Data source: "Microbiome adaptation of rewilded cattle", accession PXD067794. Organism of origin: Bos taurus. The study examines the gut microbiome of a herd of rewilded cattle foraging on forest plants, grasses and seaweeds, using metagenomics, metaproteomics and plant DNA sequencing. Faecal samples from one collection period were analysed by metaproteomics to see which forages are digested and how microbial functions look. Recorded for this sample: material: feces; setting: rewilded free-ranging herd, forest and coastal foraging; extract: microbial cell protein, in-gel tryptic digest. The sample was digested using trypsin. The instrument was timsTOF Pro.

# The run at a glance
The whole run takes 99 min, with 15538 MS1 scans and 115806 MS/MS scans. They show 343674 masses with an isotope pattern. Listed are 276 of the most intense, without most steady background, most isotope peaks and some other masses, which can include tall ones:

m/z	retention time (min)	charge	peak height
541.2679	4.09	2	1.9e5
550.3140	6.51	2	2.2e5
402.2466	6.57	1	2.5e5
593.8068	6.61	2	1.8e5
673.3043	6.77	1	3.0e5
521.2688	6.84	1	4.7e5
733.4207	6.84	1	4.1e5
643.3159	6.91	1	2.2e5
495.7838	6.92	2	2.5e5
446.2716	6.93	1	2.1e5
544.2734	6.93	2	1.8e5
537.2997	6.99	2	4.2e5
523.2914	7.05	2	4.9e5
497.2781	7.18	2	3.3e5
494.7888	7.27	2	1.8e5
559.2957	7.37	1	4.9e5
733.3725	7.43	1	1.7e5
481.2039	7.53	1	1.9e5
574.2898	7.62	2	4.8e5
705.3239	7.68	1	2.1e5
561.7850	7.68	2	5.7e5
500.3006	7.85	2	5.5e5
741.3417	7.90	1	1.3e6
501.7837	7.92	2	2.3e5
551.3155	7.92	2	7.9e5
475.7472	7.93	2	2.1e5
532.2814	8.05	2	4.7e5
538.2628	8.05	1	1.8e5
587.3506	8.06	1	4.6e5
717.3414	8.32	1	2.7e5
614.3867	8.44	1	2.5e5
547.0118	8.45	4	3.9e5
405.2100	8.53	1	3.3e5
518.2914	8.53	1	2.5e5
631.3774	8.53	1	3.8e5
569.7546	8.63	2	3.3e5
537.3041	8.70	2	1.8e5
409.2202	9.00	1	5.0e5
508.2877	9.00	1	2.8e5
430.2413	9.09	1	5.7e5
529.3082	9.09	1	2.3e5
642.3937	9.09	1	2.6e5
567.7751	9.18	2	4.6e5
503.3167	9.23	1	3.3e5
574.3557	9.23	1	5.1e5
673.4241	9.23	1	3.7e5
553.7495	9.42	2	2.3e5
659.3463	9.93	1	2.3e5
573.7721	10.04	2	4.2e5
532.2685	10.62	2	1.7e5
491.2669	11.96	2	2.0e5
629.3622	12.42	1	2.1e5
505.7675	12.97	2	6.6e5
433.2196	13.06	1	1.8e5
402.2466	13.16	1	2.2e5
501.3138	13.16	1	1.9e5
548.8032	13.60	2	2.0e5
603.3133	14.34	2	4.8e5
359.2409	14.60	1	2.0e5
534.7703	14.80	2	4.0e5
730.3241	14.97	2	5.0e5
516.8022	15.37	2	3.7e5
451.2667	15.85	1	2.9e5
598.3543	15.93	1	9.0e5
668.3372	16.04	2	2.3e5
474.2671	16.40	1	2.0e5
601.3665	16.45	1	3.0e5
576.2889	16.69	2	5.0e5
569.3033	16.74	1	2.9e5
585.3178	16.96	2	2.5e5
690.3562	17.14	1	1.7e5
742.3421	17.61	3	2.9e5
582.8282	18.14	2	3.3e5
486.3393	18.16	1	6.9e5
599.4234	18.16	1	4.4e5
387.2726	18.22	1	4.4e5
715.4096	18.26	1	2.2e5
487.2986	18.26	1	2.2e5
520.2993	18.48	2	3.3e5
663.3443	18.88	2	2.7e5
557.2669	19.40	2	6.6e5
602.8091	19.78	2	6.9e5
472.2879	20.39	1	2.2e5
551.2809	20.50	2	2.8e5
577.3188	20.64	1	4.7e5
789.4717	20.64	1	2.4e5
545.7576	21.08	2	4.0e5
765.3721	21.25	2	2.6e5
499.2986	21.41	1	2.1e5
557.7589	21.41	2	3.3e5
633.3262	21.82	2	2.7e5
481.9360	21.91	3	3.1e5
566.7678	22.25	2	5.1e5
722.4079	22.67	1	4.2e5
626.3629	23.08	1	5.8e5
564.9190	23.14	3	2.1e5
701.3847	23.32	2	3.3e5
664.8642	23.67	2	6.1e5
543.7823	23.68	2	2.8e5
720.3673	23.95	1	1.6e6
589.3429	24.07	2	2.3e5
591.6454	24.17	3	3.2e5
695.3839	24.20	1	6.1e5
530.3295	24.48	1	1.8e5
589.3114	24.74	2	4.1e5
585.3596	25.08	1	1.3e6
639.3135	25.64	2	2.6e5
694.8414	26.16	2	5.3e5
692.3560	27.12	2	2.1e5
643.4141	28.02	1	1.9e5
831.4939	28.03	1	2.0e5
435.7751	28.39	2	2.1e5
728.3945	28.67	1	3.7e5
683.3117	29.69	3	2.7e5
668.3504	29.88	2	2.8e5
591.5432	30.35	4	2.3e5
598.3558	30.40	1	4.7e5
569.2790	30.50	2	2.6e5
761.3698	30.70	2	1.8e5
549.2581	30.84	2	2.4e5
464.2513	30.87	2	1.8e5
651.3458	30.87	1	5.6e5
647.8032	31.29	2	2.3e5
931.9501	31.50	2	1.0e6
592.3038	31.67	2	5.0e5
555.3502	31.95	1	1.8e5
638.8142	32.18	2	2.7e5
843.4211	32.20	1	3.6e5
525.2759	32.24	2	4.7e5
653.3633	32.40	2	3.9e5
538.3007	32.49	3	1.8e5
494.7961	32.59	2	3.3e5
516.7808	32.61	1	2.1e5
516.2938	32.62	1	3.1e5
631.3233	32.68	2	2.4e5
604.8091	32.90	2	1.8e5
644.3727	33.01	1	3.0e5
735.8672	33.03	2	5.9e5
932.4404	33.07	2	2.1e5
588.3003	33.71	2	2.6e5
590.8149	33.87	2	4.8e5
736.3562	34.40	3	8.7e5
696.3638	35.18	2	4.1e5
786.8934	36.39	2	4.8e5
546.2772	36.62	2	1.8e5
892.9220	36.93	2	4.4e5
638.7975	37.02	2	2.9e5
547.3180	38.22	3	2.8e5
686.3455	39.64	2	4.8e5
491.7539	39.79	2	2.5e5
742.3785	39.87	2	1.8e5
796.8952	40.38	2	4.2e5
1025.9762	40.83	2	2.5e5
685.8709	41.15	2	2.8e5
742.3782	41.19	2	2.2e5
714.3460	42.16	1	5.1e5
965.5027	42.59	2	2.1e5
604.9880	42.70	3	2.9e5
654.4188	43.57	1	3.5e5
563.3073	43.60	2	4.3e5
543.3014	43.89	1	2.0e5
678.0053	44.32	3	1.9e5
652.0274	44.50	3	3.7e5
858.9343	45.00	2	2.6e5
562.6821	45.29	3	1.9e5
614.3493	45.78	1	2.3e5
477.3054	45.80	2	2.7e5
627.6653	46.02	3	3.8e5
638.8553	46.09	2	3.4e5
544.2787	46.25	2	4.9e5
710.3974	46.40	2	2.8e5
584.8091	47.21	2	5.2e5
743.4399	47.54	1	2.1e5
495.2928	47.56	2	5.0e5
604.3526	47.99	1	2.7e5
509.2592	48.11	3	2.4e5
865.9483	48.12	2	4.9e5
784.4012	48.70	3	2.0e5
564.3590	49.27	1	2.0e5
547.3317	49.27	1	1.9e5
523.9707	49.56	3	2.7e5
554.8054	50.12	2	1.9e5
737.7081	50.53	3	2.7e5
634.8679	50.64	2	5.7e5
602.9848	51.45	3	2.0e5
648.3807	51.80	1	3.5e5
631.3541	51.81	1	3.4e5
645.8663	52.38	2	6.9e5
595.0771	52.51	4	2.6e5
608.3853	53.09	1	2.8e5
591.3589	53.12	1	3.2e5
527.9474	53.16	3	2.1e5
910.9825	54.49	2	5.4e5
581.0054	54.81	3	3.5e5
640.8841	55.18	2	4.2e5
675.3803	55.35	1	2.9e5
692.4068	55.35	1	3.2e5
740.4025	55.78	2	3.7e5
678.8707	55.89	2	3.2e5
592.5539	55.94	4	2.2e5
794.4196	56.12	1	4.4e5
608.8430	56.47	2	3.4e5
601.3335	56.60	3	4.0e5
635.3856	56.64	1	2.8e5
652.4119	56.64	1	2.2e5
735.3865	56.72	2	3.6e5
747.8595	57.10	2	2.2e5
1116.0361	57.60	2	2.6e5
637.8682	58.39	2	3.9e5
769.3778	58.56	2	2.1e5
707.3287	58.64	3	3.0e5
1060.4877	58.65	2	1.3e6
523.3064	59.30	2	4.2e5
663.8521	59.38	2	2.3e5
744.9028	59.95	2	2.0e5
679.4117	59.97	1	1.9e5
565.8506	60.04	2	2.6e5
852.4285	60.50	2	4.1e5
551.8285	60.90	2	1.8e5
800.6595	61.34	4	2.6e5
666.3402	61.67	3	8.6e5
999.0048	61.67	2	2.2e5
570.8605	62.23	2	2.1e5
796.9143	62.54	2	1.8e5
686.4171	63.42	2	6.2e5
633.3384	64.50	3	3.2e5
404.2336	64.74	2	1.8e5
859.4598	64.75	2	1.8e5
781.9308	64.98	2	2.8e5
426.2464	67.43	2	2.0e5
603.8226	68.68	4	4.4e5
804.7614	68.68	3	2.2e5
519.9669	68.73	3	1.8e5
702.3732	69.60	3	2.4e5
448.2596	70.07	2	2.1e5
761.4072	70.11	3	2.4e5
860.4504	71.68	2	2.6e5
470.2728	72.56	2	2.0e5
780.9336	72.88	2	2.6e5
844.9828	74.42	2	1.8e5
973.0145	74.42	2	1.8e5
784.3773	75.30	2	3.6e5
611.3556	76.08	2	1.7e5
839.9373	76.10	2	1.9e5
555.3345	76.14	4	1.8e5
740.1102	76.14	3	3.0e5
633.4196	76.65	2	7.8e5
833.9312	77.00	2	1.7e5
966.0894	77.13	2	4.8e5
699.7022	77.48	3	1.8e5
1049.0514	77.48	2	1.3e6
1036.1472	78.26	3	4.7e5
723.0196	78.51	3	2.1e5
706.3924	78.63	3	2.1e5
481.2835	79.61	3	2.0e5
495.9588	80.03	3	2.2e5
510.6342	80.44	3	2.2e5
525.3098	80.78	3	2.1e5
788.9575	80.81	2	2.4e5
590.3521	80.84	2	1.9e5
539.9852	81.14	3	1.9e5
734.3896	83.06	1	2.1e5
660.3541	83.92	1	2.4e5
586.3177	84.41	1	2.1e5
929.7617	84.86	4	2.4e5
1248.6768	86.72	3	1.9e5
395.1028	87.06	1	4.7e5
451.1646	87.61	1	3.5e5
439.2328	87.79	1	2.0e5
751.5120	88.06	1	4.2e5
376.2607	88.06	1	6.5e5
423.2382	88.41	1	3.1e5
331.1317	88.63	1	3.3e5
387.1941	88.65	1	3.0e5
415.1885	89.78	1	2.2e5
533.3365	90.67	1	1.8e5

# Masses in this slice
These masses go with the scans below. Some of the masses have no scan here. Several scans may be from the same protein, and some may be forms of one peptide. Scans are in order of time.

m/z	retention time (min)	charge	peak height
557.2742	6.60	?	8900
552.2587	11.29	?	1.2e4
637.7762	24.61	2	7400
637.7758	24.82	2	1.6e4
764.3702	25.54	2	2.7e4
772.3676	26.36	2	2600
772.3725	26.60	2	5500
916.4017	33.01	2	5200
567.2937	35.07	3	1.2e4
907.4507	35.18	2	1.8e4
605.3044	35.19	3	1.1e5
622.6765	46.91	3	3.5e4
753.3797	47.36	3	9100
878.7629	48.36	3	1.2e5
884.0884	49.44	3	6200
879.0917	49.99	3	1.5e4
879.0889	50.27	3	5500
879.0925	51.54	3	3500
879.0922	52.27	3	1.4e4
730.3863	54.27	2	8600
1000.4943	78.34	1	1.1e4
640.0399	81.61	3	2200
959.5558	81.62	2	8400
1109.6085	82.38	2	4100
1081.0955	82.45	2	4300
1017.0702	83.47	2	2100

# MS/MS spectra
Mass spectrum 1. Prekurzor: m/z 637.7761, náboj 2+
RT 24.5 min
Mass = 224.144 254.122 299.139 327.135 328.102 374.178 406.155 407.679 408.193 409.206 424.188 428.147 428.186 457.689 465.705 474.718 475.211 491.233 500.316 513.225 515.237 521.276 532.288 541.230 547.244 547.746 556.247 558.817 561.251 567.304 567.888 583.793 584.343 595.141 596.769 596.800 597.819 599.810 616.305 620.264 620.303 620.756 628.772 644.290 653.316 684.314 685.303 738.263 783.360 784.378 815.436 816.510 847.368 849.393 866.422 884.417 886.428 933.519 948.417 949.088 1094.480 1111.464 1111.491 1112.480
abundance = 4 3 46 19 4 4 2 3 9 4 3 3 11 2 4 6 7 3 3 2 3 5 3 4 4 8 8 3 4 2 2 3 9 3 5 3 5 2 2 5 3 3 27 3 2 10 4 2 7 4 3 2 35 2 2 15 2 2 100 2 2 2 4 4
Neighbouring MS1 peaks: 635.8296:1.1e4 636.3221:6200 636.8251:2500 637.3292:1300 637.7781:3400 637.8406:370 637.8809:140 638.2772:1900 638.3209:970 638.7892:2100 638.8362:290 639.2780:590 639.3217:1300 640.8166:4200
Peptide: YYTYM[Dioxidation]IM[Oxidation]NK
Certainty: 0.90
Protein: Complement C3 (C3, Q2UVX4)
Peaks accounted for:
948.417,y_7
299.139,a_2
847.368,y_6
628.772,parent-H2O^2
327.135,b_2
884.417,y_7-CH4SO
428.186,b_3
684.314,y_5
408.193,y_3
556.247,y_8^2
474.718,y_7^2
521.276,y_4
547.244,y_8-H2O^2
1111.491,y_8
465.705,y_7-H2O^2
424.188,y_6^2
1094.480,y_8-NH3

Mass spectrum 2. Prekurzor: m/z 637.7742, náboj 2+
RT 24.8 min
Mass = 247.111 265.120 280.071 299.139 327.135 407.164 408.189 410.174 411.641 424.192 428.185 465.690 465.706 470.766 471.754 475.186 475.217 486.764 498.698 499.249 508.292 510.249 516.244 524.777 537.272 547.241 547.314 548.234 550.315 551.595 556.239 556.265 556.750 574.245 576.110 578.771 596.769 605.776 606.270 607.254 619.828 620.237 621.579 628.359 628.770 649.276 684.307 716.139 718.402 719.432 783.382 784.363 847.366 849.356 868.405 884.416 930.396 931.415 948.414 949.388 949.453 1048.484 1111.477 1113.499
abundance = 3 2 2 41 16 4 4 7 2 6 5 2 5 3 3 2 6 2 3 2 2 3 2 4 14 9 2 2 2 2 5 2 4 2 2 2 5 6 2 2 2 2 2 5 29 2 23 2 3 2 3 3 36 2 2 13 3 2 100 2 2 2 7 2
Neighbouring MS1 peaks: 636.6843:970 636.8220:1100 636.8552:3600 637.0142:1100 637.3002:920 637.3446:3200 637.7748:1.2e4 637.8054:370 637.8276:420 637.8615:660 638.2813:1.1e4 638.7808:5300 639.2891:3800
The same precursor as scan 1 and at about the same time. A modification may sit on another residue here, which would move the fragments between the two sites. Shared peaks include scan 1's b_2, b_3, y_5, y_6, y_7, y_8 and y_8^2.
Peptide: YYTYM[Oxidation]IM[Dioxidation]NK
Certainty: 0.90
Protein: Complement C3 (C3, Q2UVX4)
Peaks accounted for:
948.414,y_7
299.139,a_2
847.366,y_6
628.770,parent-H2O^2
684.307,y_5
327.135,b_2
537.272,y_4
884.416,y_7-CH4SO
547.241,y_8-H2O^2
1111.477,y_8
410.174,b_3-H2O
605.776,parent-CH4SO^2
424.192,y_3
428.185,b_3
556.239,y_8^2
465.706,y_7-H2O^2
407.164,y_3-NH3
930.396,y_7-H2O
265.120,int(YT)

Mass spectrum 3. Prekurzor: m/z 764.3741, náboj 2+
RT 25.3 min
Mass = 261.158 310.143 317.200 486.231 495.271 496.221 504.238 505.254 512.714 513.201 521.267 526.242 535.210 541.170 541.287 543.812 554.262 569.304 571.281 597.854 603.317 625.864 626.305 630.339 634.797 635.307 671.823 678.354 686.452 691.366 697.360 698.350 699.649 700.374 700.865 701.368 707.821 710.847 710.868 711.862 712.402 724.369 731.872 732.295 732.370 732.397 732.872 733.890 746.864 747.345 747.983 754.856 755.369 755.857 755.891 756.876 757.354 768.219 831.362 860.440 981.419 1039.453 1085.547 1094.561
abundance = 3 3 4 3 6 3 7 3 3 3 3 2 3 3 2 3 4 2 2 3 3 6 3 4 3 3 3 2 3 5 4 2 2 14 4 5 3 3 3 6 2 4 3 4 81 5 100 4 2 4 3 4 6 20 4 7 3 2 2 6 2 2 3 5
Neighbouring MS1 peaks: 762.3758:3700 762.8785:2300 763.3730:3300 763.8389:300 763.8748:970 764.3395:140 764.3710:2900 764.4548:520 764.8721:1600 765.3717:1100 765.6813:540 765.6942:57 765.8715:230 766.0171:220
Peptide: IRYYTYM[Oxidation]IM[Oxidation]NK
Certainty: 0.90
Protein: Complement C3 (C3, Q2UVX4)
Peaks accounted for:
755.857,parent-NH3^2
504.238,b_7^2
755.369,parent-H2O^2
860.440,b_6
697.360,b_5
521.267,y_4
707.821,y_10^2
261.158,y_2
831.362,y_6

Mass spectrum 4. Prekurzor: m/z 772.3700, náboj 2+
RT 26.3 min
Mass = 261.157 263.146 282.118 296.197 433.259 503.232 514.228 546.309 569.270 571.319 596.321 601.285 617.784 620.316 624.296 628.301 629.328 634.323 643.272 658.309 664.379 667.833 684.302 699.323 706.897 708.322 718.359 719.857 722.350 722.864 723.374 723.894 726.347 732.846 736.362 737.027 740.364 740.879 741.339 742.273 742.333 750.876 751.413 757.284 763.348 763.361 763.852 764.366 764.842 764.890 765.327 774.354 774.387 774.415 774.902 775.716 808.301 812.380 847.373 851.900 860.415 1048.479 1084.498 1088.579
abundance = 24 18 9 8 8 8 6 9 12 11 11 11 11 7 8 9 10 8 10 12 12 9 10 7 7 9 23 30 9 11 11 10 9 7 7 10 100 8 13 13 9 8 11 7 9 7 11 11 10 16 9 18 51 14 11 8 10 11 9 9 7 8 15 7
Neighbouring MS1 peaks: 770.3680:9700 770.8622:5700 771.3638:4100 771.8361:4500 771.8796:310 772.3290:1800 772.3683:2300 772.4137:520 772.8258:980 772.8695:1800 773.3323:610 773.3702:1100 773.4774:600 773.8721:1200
Peptide: IRYYTYM[Dioxidation]IM[Oxidation]NK
Certainty: 0.40
Other candidates: another sequence or form (0.60)
Protein: Complement C3 (C3, Q2UVX4), if the peptide is right
Peaks accounted for:
261.157,y_2
763.852,parent-NH3^2
596.321,b_4
684.302,y_5
847.373,y_6
503.232,b_7-H2O^2
433.259,b_3
699.323,b_10^2
763.361,parent-H2O^2

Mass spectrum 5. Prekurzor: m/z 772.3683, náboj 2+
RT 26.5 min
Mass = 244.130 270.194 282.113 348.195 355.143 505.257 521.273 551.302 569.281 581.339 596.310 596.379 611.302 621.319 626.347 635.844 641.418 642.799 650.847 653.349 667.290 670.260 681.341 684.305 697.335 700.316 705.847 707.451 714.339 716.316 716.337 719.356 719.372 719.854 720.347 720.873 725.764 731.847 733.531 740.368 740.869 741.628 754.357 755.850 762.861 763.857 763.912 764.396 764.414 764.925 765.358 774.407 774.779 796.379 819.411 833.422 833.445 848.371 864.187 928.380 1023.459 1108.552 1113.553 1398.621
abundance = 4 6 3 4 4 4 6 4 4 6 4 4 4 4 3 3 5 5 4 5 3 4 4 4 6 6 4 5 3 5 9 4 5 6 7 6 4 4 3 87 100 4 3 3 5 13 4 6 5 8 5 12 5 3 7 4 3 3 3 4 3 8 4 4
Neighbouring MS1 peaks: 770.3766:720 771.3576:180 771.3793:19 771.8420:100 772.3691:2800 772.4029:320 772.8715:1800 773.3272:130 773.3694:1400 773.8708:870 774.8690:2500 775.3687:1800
Peptide: IRYYTYM[Dioxidation]IM[Oxidation]NK
Certainty: 0.40
Other candidates: another sequence or form (0.60)
Protein: Complement C3 (C3, Q2UVX4), if the peptide is right
Peaks accounted for:
740.869,parent-CH4SO^2+i
740.368,parent-CH4SO^2
763.857,parent-NH3^2
270.194,b_2
521.273,y_4
596.310,b_4
244.130,y_2-NH3
684.305,y_5
1023.459,b_7
667.290,y_5-NH3

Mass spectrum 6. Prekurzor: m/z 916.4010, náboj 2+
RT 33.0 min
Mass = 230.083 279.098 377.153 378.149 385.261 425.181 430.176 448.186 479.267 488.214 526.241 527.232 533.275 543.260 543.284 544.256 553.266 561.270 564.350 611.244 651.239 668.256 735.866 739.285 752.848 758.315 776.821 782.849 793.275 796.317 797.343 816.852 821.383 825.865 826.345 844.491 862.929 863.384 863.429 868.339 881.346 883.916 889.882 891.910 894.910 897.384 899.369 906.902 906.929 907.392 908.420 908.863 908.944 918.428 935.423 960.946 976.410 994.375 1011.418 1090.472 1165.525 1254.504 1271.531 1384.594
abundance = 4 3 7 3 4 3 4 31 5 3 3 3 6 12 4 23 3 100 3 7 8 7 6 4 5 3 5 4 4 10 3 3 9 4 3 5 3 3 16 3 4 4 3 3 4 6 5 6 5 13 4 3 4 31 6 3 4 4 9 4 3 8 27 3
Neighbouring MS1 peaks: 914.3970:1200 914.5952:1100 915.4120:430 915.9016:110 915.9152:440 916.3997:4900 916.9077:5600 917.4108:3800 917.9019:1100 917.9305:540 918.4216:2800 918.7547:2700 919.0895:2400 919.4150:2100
Peptide: TM[Oxidation]QALPYNTQGNSNNY
Certainty: 0.99
Protein: Complement C3 (C3, Q2UVX4)
Peaks accounted for:
561.270,b_5
448.186,b_4
1271.531,y_11
907.392,parent-H2O^2
543.260,b_5-H2O
796.317,y_7
1011.418,y_9
821.383,b_7
1254.504,y_11-NH3
651.239,y_6-NH3
377.153,b_3
611.244,y_5
668.256,y_6
935.423,b_8
533.275,a_5
897.384,y_8
994.375,y_9-NH3
430.176,b_4-H2O
1384.594,y_12
279.098,y_2-NH3

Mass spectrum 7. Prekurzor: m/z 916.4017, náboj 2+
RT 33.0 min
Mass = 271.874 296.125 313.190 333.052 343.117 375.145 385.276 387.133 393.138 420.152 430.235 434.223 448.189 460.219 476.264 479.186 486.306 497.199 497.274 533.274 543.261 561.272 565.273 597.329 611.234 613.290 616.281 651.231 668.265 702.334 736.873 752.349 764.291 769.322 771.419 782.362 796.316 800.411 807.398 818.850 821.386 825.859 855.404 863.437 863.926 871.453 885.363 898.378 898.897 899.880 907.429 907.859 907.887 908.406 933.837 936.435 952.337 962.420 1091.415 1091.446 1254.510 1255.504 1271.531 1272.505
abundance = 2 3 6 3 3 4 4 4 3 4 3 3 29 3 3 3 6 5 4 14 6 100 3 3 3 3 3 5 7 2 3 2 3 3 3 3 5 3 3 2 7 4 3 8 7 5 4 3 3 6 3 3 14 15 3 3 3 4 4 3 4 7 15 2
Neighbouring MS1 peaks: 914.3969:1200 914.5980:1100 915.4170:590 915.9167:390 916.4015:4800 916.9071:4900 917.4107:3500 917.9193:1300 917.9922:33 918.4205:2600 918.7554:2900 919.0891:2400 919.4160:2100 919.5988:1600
Same precursor as scan 6 and at about the same time. The peaks in common include scan 6's b_4, b_5, b_7, y_6, y_7 and y_11.
Peptide: TM[Oxidation]QALPYNTQGNSNNY
Certainty: 0.99
Protein: Complement C3 (C3, Q2UVX4)
Peaks accounted for:
561.272,b_5
448.189,b_4
1271.531,y_11
533.274,a_5
907.887,parent-NH3^2
821.386,b_7
668.265,y_6
543.261,b_5-H2O
313.190,int(QAL)
497.199,y_4
796.316,y_7
651.231,y_6-NH3
497.274,b_5-CH4SO
1254.510,y_11-NH3
296.125,y_2
393.138,y_3-NH3
479.186,y_4-H2O

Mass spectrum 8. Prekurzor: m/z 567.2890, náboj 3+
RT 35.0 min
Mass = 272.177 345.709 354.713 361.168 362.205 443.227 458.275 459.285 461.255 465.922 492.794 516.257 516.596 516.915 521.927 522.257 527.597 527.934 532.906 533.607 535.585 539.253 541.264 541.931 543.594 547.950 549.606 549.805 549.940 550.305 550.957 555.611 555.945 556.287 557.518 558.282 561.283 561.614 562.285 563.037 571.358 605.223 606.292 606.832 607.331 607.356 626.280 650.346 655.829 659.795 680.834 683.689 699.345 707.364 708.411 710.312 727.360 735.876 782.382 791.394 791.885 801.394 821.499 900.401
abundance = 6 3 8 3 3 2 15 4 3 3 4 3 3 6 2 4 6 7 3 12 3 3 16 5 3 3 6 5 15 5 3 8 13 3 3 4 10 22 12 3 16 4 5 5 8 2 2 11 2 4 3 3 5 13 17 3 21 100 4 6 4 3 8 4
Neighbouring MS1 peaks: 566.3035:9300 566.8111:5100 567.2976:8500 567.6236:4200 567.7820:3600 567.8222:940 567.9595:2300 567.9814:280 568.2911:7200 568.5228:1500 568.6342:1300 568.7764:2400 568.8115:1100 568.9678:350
Peptide: TQGNSNNYLHLSVPR
Certainty: 0.99
Protein: Complement C3 (C3, Q2UVX4)
Peaks accounted for:
735.876,y_13^2
561.614,parent-NH3^3
727.360,y_13-NH3^2
708.411,y_6
571.358,y_5
458.275,y_4
707.364,y_12^2
533.607,y_14^3
650.346,y_11^2
561.283,parent-H2O^3
354.713,y_6^2
821.499,y_7
791.394,y_14-NH3^2
272.177,y_2
606.832,y_10^2
550.305,y_9^2+i
549.805,y_9^2
492.794,y_8^2
345.709,y_6-H2O^2

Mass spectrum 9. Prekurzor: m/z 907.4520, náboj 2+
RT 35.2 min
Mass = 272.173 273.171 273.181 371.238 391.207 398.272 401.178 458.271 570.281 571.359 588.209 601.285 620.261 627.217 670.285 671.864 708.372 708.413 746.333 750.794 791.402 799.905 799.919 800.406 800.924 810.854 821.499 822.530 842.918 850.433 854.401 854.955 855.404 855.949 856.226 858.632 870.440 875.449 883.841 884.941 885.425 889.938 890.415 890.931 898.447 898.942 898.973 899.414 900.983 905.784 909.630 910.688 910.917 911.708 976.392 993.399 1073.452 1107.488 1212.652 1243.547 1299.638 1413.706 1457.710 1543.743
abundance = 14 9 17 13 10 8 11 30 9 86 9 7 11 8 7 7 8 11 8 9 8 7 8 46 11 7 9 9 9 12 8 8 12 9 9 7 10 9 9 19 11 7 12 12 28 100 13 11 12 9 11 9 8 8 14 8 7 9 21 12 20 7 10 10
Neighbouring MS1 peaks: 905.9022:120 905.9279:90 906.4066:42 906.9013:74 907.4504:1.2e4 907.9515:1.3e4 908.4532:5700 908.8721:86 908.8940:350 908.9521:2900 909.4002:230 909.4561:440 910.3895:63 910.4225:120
Against scan 8, this peptide measures about 114.04 Da heavier. The peaks in common include that scan's y_2, y_4, y_5, y_6 and y_7.
Peptide: NTQGNSNNYLHLSVPR
Certainty: 0.99
Protein: Complement C3 (C3, Q2UVX4)
Peaks accounted for:
898.942,parent-NH3^2
571.359,y_5
458.271,y_4
898.447,parent-H2O^2
1212.652,y_10
272.173,y_2
976.392,b_9-NH3
371.238,y_3
850.433,y_15^2
1243.547,b_11
401.178,b_4
708.413,y_6
821.499,y_7
791.402,y_14-NH3^2
993.399,b_9
799.905,y_14^2
1413.706,y_12

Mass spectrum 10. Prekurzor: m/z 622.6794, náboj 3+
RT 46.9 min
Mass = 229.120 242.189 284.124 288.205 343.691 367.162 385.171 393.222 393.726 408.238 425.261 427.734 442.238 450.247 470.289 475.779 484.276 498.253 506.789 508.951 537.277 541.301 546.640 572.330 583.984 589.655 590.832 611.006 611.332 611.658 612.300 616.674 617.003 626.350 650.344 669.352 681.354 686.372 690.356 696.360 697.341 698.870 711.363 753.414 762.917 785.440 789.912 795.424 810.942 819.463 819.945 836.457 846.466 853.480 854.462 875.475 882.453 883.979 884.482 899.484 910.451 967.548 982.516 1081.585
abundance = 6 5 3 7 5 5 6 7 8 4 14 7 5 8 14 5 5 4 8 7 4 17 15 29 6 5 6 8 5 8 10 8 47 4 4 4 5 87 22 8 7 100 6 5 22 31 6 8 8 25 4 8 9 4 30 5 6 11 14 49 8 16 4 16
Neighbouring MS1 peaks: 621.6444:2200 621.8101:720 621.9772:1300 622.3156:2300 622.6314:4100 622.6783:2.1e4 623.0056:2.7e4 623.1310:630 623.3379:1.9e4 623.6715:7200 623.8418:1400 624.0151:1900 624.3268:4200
Peptide: VELKPGETLNVNFHLR
Certainty: 0.99
Protein: Complement C3 (C3, Q2UVX4)
Peaks accounted for:
698.870,y_12^2
686.372,y_5
899.484,y_7
617.003,parent-NH3^3
785.440,y_6
854.462,b_8
572.330,y_4
819.463,y_14^2
762.917,y_13^2
690.356,y_12-NH3^2
541.301,b_10^2
967.548,b_9
1081.585,b_10
546.640,y_14^3
884.482,y_15^2+i
425.261,y_3
883.979,y_15^2
612.300,int(PGETLN)
846.466,b_15^2
810.942,y_14-NH3^2
506.789,y_8^2
836.457,b_8-H2O
616.674,parent-H2O^3
450.247,y_7^2
427.734,b_8^2
288.205,y_2
508.951,y_13^3
393.222,y_6^2
882.453,y_7-NH3
385.171,int(PGET)
590.832,b_11^2
789.912,b_14^2
229.120,b_2
875.475,y_15-NH3^2
343.691,y_5^2
589.655,y_15^3
484.276,b_9^2
753.414,b_7
669.352,y_5-NH3
650.344,y_11^2
408.238,y_3-NH3
498.253,int(PGETL)
284.124,int(PGE)

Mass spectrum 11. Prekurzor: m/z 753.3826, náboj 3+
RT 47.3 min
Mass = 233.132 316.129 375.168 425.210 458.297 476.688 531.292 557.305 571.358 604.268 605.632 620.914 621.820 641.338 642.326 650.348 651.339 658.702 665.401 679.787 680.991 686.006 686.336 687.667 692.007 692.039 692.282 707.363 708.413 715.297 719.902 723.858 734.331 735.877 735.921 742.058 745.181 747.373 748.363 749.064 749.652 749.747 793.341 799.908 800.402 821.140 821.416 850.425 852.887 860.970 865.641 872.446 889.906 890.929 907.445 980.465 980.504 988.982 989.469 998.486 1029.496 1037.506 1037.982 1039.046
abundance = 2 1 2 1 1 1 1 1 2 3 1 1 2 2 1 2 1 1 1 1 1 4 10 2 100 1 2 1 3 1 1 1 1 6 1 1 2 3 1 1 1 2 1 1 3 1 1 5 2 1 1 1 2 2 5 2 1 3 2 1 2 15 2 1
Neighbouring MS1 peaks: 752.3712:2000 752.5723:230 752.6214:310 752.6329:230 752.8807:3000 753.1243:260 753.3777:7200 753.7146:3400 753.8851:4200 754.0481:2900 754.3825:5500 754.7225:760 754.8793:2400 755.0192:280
Compared with scan 9, the neutral mass is about 444.24 Da heavier. The peaks in common include scan 9's y_5, y_6, y_14^2 and y_15^2.
Peptide: ALPYNTQGNSNNYLHLSVPR
Certainty: 0.99
Protein: Complement C3 (C3, Q2UVX4)
Peaks accounted for:
692.007,y_18^3
1037.506,y_18^2
735.877,y_13^2
907.445,y_16^2
850.425,y_15^2
747.373,parent-H2O^3
988.982,y_17^2
604.268,int(PYNTQ)
708.413,y_6
800.402,y_14^2+i
650.348,y_11^2
980.465,y_17-NH3^2
641.338,y_11-H2O^2
571.358,y_5
375.168,int(PYN)
799.908,y_14^2
642.326,b_6-H2O
707.363,y_12^2

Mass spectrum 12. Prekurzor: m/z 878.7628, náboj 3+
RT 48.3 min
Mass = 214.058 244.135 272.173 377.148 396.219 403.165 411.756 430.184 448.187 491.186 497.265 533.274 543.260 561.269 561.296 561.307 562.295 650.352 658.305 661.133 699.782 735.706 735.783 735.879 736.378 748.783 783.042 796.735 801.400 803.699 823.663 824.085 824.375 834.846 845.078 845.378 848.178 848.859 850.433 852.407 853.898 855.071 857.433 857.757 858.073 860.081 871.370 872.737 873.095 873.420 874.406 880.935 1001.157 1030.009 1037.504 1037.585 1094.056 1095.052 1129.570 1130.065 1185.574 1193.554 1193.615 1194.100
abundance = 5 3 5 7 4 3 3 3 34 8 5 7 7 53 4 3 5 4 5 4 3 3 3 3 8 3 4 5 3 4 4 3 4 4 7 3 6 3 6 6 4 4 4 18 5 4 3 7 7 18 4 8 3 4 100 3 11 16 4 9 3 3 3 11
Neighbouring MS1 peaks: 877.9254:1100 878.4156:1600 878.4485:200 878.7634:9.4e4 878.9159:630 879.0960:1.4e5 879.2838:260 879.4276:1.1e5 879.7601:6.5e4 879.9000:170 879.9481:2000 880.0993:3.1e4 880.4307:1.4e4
Compared with scan 6, the neutral mass is about 802.48 Da heavier. Recurring here: that scan's b_3, b_4 and b_5.
Peptide: TM[Oxidation]QALPYNTQGNSNNYLHLSVPR
Certainty: 0.90
Protein: Complement C3 (C3, Q2UVX4)
Peaks accounted for:
1037.504,y_18^2
561.269,b_5
448.187,b_4
1094.056,y_19^2
1130.065,y_20^2+i
845.078,y_22^3
377.148,b_3
873.095,parent-NH3^3
533.274,a_5
543.260,b_5-H2O
850.433,y_15^2
272.173,y_2
857.433,parent-CH4SO^3
1129.570,y_20^2
650.352,y_11^2
735.879,y_13^2
1193.615,y_21^2

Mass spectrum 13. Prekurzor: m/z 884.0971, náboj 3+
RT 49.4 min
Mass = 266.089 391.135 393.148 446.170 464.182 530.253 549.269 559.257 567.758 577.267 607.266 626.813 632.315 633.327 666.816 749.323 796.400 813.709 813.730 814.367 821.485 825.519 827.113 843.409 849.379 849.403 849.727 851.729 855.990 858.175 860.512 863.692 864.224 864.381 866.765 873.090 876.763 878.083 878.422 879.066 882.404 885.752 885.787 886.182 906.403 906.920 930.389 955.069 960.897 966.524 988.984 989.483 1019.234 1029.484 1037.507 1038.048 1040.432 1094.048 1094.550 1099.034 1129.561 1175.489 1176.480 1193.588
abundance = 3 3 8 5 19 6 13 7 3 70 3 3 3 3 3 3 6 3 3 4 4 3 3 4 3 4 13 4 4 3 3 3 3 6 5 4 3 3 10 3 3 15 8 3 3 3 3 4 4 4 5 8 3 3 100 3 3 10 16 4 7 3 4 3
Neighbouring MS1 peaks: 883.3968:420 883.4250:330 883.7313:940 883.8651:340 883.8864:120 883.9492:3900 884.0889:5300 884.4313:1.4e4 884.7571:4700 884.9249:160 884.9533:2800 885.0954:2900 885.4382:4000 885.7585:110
Peptide: TM[Dioxidation]QALPYNTQGNSNNYLHLSVPR
Certainty: 0.40
Other candidates: another sequence or form (0.60)
Protein: Complement C3 (C3, Q2UVX4), if the peptide is right
Peaks accounted for:
1037.507,y_18^2
577.267,b_5
464.182,b_4
1094.550,y_19^2+i
549.269,a_5
1094.048,y_19^2
878.422,parent-NH3^3
989.483,y_17^2+i
393.148,b_3
1129.561,y_20^2
559.257,b_5-H2O
446.170,b_4-H2O
988.984,y_17^2
821.485,y_7
1193.588,y_21^2
878.083,parent-H2O^3

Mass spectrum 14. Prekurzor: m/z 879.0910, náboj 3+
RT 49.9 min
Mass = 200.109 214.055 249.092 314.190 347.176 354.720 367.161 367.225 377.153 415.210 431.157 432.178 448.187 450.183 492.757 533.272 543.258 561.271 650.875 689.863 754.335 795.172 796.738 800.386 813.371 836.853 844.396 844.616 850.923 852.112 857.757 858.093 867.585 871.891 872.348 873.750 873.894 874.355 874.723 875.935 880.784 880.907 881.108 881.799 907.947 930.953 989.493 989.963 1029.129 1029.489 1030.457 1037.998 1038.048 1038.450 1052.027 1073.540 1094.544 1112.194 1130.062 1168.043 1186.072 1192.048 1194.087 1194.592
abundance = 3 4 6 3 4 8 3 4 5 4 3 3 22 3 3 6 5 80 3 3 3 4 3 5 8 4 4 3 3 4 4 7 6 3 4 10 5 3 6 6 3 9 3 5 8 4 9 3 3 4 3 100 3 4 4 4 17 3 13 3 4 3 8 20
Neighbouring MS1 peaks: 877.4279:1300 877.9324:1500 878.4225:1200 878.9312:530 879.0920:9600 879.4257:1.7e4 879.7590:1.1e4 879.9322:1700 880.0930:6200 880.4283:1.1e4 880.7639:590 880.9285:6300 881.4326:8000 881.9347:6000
Peptide: TM[Oxidation]QALPYNTQ[Deamidated]GNSNNYLHLSVPR
Certainty: 0.25
Other candidates: TM[Oxidation]QALPYNTQGN[Deamidated]SNNYLHLSVPR (0.20); TM[Oxidation]QALPYNTQGNSN[Deamidated]NYLHLSVPR (0.20); TM[Oxidation]QALPYNTQGNSNN[Deamidated]YLHLSVPR (0.15); another sequence or form (0.20)
These differ only in where the modification sits.
Protein: Complement C3 (C3, Q2UVX4)
Peaks accounted for, taking the likeliest candidate:
1037.998,y_18^2
561.271,b_5
448.187,b_4
1194.592,y_21^2+i
1094.544,y_19^2
1130.062,y_20^2
989.493,y_17^2
1194.087,y_21^2
907.947,y_16^2
858.093,parent-CH4SO^3+i
533.272,a_5
249.092,b_2
543.258,b_5-H2O
377.153,b_3
800.386,y_14^2
857.757,parent-CH4SO^3
1029.489,y_18-NH3^2
850.923,y_15^2
431.157,b_4-NH3

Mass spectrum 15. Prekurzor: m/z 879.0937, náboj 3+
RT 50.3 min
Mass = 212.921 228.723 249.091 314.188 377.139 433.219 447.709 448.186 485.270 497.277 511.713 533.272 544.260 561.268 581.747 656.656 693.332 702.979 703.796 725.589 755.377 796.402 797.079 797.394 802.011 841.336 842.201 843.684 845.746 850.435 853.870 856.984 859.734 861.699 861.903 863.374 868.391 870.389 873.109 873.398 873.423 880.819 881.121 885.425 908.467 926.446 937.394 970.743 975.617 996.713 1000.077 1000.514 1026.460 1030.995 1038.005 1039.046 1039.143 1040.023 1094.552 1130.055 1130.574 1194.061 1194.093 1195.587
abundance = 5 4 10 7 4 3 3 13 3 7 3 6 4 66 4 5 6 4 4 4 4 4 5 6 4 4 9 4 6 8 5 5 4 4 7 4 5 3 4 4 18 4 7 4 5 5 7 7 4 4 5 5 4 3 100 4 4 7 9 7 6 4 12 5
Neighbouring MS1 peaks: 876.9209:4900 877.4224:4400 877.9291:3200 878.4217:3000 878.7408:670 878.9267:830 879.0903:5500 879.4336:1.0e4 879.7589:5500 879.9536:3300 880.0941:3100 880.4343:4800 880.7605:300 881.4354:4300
Peptide: TM[Oxidation]QALPYN[Deamidated]TQGNSNNYLHLSVPR
Certainty: 0.45
Other candidates: another sequence or form (0.55)
Protein: Complement C3 (C3, Q2UVX4), if the peptide is right
Peaks accounted for:
1038.005,y_18^2
561.268,b_5
873.423,parent-NH3^3
448.186,b_4
1194.093,y_21^2
249.091,b_2
1094.552,y_19^2
850.435,y_15^2
497.277,b_5-CH4SO
1130.055,y_20^2
796.402,y_21^3

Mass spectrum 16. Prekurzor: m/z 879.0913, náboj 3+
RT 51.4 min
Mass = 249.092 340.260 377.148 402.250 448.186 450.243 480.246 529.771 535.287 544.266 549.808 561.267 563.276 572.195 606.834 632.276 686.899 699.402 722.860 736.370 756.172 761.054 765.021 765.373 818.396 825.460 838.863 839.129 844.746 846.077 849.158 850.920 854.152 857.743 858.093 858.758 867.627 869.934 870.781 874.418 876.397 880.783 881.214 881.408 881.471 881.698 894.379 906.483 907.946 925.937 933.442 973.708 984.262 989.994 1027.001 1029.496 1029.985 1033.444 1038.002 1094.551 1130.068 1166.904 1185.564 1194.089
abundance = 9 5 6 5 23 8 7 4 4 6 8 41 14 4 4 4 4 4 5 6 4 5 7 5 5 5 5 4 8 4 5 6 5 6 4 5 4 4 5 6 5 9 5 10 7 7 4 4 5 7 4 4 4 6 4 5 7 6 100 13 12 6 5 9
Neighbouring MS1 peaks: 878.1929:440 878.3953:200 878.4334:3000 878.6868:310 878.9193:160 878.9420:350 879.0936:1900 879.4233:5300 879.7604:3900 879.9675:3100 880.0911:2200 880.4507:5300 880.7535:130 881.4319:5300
Peptide: TM[Oxidation]QALPYNTQGN[Deamidated]SNNYLHLSVPR
Certainty: 0.50
Other candidates: TM[Oxidation]QALPYNTQGNSN[Deamidated]NYLHLSVPR (0.25); TM[Oxidation]QALPYNTQ[Deamidated]GNSNNYLHLSVPR (0.05); another sequence or form (0.20)
These differ only in where the modification sits.
Protein: Complement C3 (C3, Q2UVX4), if the peptide is right
Peaks accounted for, taking the likeliest candidate:
1038.002,y_18^2
561.267,b_5
448.186,b_4
1094.551,y_19^2
1130.068,y_20^2
249.092,b_2
1194.089,y_21^2
549.808,y_9^2
377.148,b_3
736.370,y_13^2
850.920,y_15^2
402.250,y_7-H2O^2
907.946,y_16^2
1029.496,y_18-NH3^2
1185.564,y_21-NH3^2
606.834,y_10^2

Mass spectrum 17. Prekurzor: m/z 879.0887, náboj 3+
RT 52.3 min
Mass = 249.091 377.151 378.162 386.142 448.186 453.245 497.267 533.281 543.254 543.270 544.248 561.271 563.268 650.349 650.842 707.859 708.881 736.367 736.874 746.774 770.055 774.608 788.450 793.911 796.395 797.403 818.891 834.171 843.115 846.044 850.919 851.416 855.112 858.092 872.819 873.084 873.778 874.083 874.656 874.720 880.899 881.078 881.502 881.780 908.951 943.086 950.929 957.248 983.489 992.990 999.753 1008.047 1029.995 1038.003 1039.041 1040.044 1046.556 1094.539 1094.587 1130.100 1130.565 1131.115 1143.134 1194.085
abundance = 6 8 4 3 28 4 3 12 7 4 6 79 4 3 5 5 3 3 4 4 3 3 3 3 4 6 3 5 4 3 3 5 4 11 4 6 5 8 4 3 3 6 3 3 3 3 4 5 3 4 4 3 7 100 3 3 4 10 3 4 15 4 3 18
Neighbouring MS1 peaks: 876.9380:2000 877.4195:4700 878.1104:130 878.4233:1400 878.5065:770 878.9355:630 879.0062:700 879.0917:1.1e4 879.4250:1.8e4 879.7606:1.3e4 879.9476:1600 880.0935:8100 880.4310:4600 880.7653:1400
Peptide: TM[Oxidation]QALPYNTQGN[Deamidated]SNNYLHLSVPR
Certainty: 0.30
Other candidates: TM[Oxidation]QALPYNTQGNSNN[Deamidated]YLHLSVPR (0.25); TM[Oxidation]QALPYNTQGNSN[Deamidated]NYLHLSVPR (0.25); another sequence or form (0.20)
These differ only in where the modification sits.
Protein: Complement C3 (C3, Q2UVX4)
Peaks accounted for, taking the likeliest candidate:
1038.003,y_18^2
561.271,b_5
448.186,b_4
1194.085,y_21^2
1094.539,y_19^2
377.151,b_3
543.254,b_5-H2O
249.091,b_2
544.248,b_5-NH3
873.084,parent-H2O^3
851.416,y_15^2+i
707.859,y_12^2
796.395,y_21^3
736.874,y_13^2+i
736.367,y_13^2
650.349,y_11^2
850.919,y_15^2

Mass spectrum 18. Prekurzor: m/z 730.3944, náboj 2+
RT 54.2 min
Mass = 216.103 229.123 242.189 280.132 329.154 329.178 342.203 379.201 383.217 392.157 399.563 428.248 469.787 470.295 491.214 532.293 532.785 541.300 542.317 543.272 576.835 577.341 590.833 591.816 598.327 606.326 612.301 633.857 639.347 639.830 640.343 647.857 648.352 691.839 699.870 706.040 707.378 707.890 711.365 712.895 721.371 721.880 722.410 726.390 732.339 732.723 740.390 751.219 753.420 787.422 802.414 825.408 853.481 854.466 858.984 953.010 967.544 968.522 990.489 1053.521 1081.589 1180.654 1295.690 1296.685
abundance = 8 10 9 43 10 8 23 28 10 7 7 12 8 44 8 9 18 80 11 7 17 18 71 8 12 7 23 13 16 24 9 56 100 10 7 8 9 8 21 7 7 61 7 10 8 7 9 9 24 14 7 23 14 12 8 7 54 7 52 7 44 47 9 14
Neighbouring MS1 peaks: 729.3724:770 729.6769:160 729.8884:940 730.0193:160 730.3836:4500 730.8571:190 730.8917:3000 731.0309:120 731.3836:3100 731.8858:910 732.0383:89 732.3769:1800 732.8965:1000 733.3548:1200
Compared with scan 10, the neutral mass is about 406.24 Da lighter. The peaks in common include scan 10's b_2, b_7, b_8, b_9, b_10, b_10^2 and b_11^2. Shifted by that mass: scan 10's y_5 to 280.132 (y_2 here), y_6 to 379.201 (y_3 here).
Peptide: VELKPGETLNVNF
Certainty: 0.99
Protein: Complement C3 (C3, Q2UVX4)
Peaks accounted for:
541.300,b_10^2
590.833,b_11^2
721.880,parent-NH3^2
647.857,b_12^2
967.544,b_9
990.489,y_9
1180.654,b_11
1081.589,b_10
470.295,b_4
280.132,y_2
379.201,y_3
753.420,b_7
612.301,int(PGETLN)
342.203,b_3
532.785,b_10-NH3^2
639.347,b_12-NH3^2
854.466,b_8
229.123,b_2
532.293,b_10-H2O^2
707.378,y_6
242.189,int(LK)
606.326,y_5

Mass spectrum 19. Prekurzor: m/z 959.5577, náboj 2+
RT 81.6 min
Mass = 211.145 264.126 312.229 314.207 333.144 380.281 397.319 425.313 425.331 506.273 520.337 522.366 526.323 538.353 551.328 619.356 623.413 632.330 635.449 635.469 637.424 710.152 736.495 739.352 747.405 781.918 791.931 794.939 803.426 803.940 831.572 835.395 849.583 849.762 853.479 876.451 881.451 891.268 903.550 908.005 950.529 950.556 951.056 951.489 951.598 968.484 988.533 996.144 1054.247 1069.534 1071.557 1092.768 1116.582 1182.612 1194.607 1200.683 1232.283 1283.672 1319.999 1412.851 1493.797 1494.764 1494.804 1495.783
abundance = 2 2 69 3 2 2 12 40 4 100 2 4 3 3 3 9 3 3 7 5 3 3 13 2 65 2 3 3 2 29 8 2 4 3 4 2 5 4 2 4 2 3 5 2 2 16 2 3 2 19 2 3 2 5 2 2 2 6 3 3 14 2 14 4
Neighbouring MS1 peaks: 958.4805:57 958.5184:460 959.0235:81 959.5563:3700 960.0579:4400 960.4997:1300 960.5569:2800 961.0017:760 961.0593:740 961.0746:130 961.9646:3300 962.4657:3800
Peptide: LVVLPLTITSDFIPSFR
Certainty: 0.99
Protein: Complement C3 (C3, Q2UVX4)
Peaks accounted for:
506.273,y_4
312.229,b_3
747.405,y_13^2
425.313,b_4
803.940,y_14^2
1069.534,y_9
968.484,y_8
1494.804,y_13+i
1493.797,y_13
736.495,b_7
397.319,a_4
619.356,y_5
831.572,b_8-H2O
635.449,b_6
1283.672,y_11
1182.612,y_10
951.056,parent-H2O^2+i
881.451,y_7
853.479,y_15^2
849.583,b_8
522.366,b_5
526.323,int(PLTIT)
950.556,parent-H2O^2
1412.851,b_13
794.939,y_14-H2O^2
211.145,int(LP)

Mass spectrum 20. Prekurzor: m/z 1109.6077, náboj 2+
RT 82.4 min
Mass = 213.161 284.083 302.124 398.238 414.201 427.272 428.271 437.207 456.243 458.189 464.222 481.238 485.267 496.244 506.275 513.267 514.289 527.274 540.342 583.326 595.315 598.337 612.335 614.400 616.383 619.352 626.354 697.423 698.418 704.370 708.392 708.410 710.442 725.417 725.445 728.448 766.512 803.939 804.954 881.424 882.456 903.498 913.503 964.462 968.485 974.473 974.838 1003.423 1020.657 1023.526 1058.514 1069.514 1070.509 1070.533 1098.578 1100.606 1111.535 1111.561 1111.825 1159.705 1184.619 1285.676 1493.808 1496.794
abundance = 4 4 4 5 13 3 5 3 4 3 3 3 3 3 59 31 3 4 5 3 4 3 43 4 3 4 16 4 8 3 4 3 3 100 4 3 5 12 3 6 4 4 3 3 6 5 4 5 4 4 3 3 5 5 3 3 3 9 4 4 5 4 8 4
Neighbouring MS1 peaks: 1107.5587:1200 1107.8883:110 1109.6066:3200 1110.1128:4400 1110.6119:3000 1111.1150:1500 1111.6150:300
Relative to scan 19, the neutral mass is about 300.10 Da heavier. Recurring here: scan 19's y_4, y_5, y_8, y_9, y_13 and y_14^2. Moved by the same mass: that scan's b_3 to 612.335 (b_6 here), b_4 to 725.417 (b_7 here).
Peptide: GQDLVVLPLTITSDFIPSFR
Certainty: 0.90
Protein: Complement C3 (C3, Q2UVX4)
Peaks accounted for:
725.417,b_7
506.275,y_4
612.335,b_6
513.267,b_5
414.201,b_4
803.939,y_14^2
1493.808,y_13
968.485,y_8
697.423,a_7
213.161,int(LV)
284.083,b_3-NH3
619.352,y_5
708.392,b_7-NH3
595.315,b_6-NH3
456.243,int(QDLV)
1069.514,y_9
496.244,b_5-NH3
1100.606,parent-H2O^2

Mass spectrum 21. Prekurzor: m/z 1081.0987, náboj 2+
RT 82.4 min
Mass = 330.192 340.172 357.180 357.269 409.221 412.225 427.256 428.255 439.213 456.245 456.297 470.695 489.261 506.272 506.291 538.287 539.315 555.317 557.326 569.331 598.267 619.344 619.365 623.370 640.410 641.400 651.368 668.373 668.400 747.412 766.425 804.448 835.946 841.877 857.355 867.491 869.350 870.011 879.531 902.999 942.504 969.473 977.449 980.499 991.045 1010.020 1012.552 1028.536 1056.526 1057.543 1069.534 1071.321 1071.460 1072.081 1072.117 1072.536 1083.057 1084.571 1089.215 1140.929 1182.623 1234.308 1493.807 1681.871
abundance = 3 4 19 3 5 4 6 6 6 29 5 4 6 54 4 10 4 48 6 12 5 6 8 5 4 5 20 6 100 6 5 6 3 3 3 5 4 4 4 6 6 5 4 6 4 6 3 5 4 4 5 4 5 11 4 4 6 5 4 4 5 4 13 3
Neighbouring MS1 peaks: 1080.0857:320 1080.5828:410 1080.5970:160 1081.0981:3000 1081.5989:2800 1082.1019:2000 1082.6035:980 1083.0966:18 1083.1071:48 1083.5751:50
Against scan 20, the neutral mass is about 57.02 Da lighter. The peaks in common include that scan's y_4, y_5, y_9 and y_13. Shifted by that mass: that scan's b_4 to 357.180 (b_3 here), b_5 to 456.245 (b_4 here), b_6 to 555.317 (b_5 here), b_7 to 668.400 (b_6 here).
Peptide: QDLVVLPLTITSDFIPSFR
Certainty: 0.99
Protein: Complement C3 (C3, Q2UVX4)
Peaks accounted for:
668.400,b_6
506.272,y_4
555.317,b_5
456.245,b_4
651.368,b_6-NH3
357.180,b_3
1493.807,y_13
1072.081,parent-H2O^2
538.287,b_5-NH3
619.365,y_5
439.213,b_4-NH3
428.255,a_4
747.412,y_13^2
902.999,y_16^2
427.256,int(DLVV)
1182.623,y_10
1069.534,y_9
409.221,y_3
766.425,y_6
640.410,a_6

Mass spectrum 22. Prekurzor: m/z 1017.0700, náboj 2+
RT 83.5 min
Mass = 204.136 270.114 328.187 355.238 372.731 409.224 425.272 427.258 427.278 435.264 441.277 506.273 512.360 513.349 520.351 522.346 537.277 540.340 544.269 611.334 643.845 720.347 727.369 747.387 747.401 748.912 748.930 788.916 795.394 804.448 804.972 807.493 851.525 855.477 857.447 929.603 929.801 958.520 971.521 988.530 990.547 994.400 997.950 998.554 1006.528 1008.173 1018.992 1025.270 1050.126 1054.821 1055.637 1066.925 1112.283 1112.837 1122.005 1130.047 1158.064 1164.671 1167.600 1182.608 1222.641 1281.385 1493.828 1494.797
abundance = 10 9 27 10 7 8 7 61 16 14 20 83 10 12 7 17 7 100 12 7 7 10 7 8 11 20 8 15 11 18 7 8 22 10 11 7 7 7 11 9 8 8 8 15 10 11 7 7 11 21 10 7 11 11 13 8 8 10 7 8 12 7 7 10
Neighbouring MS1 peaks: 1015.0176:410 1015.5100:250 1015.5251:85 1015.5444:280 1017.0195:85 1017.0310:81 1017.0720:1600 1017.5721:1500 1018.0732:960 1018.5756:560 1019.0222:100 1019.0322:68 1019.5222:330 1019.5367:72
Compared with scan 19, this peptide measures about 115.02 Da heavier. Shared peaks include scan 19's y_4, y_10, y_13 and y_13^2. Moved by the same mass: that scan's b_3 to 427.258 (b_4 here), b_4 to 540.340 (b_5 here), b_7 to 851.525 (b_8 here).
Peptide: DLVVLPLTITSDFIPSFR
Certainty: 0.60
Other candidates: another sequence or form (0.40)
Protein: Complement C3 (C3, Q2UVX4), if the peptide is right
Peaks accounted for:
540.340,b_5
506.273,y_4
427.258,b_4
328.187,b_3
851.525,b_8
747.401,y_13^2
1182.608,y_10
409.224,y_3
1493.828,y_13

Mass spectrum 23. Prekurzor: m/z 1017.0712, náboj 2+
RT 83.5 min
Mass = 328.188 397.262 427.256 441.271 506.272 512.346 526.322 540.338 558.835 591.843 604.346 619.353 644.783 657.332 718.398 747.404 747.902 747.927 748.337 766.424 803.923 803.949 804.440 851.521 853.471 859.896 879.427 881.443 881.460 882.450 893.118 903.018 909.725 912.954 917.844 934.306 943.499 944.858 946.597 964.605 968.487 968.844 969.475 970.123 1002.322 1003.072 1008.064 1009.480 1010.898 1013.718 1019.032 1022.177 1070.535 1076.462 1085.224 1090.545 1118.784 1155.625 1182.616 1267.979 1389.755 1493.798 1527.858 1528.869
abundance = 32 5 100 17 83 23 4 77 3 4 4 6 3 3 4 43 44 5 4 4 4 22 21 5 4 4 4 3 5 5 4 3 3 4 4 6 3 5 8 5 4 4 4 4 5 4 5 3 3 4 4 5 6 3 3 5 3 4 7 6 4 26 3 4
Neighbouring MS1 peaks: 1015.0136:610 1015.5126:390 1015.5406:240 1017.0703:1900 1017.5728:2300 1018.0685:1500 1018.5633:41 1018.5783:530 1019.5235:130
Against scan 19, the neutral mass is about 115.03 Da heavier. Recurring here: scan 19's y_5, y_7, y_8, y_10, y_13, y_13^2, y_14^2 and y_15^2. Shifted by that mass: that scan's b_3 to 427.256 (b_4 here), b_4 to 540.338 (b_5 here), b_7 to 851.521 (b_8 here), b_8 to 964.605 (b_9 here), b_13 to 1527.858 (b_14 here).
Peptide: DLVVLPLTITSDFIPSFR
Certainty: 0.99
Protein: Complement C3 (C3, Q2UVX4)
Peaks accounted for:
427.256,b_4
506.272,y_4
540.338,b_5
747.902,y_13^2+i
747.404,y_13^2
328.188,b_3
1493.798,y_13
512.346,a_5
803.949,y_14^2
946.597,b_9-H2O
1182.616,y_10
619.353,y_5
851.521,b_8
964.605,b_9
1008.064,parent-H2O^2
881.460,y_7
766.424,y_6
853.471,y_15^2
1528.869,b_14+i
968.487,y_8
526.322,int(PLTIT)
1527.858,b_14
903.018,y_16^2

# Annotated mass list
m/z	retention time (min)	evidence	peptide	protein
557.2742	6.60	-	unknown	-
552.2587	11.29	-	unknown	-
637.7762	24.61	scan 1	YYTYM[Dioxidation]IM[Oxidation]NK	C3
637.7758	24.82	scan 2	YYTYM[Oxidation]IM[Dioxidation]NK	C3
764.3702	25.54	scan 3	IRYYTYM[Oxidation]IM[Oxidation]NK	C3
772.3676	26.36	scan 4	IRYYTYM[Dioxidation]IM[Oxidation]NK (only a guess)	C3, if the peptide is right
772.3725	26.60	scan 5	IRYYTYM[Dioxidation]IM[Oxidation]NK (only a guess)	C3, if the peptide is right
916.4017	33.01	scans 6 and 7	TM[Oxidation]QALPYNTQGNSNNY	C3
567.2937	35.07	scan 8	TQGNSNNYLHLSVPR	C3
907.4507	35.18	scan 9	NTQGNSNNYLHLSVPR	C3
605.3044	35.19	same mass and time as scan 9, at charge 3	NTQGNSNNYLHLSVPR	C3
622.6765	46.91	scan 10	VELKPGETLNVNFHLR	C3
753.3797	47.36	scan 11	ALPYNTQGNSNNYLHLSVPR	C3
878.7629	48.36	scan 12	TM[Oxidation]QALPYNTQGNSNNYLHLSVPR	C3
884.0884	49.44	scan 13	TM[Dioxidation]QALPYNTQGNSNNYLHLSVPR (only a guess)	C3, if the peptide is right
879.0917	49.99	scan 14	TM[Oxidation]QALPYNTQ[Deamidated]GNSNNYLHLSVPR (site uncertain)	C3
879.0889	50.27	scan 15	TM[Oxidation]QALPYN[Deamidated]TQGNSNNYLHLSVPR (only a guess)	C3, if the peptide is right
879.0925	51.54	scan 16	TM[Oxidation]QALPYNTQGN[Deamidated]SNNYLHLSVPR (only a guess)	C3, if the peptide is right
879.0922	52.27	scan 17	TM[Oxidation]QALPYNTQGN[Deamidated]SNNYLHLSVPR (site uncertain)	C3
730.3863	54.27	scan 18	VELKPGETLNVNF	C3
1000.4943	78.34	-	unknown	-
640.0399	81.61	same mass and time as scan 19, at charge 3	LVVLPLTITSDFIPSFR	C3
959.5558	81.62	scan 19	LVVLPLTITSDFIPSFR	C3
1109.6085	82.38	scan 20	GQDLVVLPLTITSDFIPSFR	C3
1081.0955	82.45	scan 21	QDLVVLPLTITSDFIPSFR	C3
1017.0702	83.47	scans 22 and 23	DLVVLPLTITSDFIPSFR	C3

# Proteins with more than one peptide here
- Scans 1, 2, 3, 6, 7, 8, 9, 10, 11, 12, 14, 17, 18, 19, 20, 21 and 23: 13 peptides of Complement C3 (C3, Q2UVX4). These scans cover residues 438-476, 485-495 and 509-528 of its 1661 residues. Scans 4, 5, 13, 15, 16 and 22 may belong here too.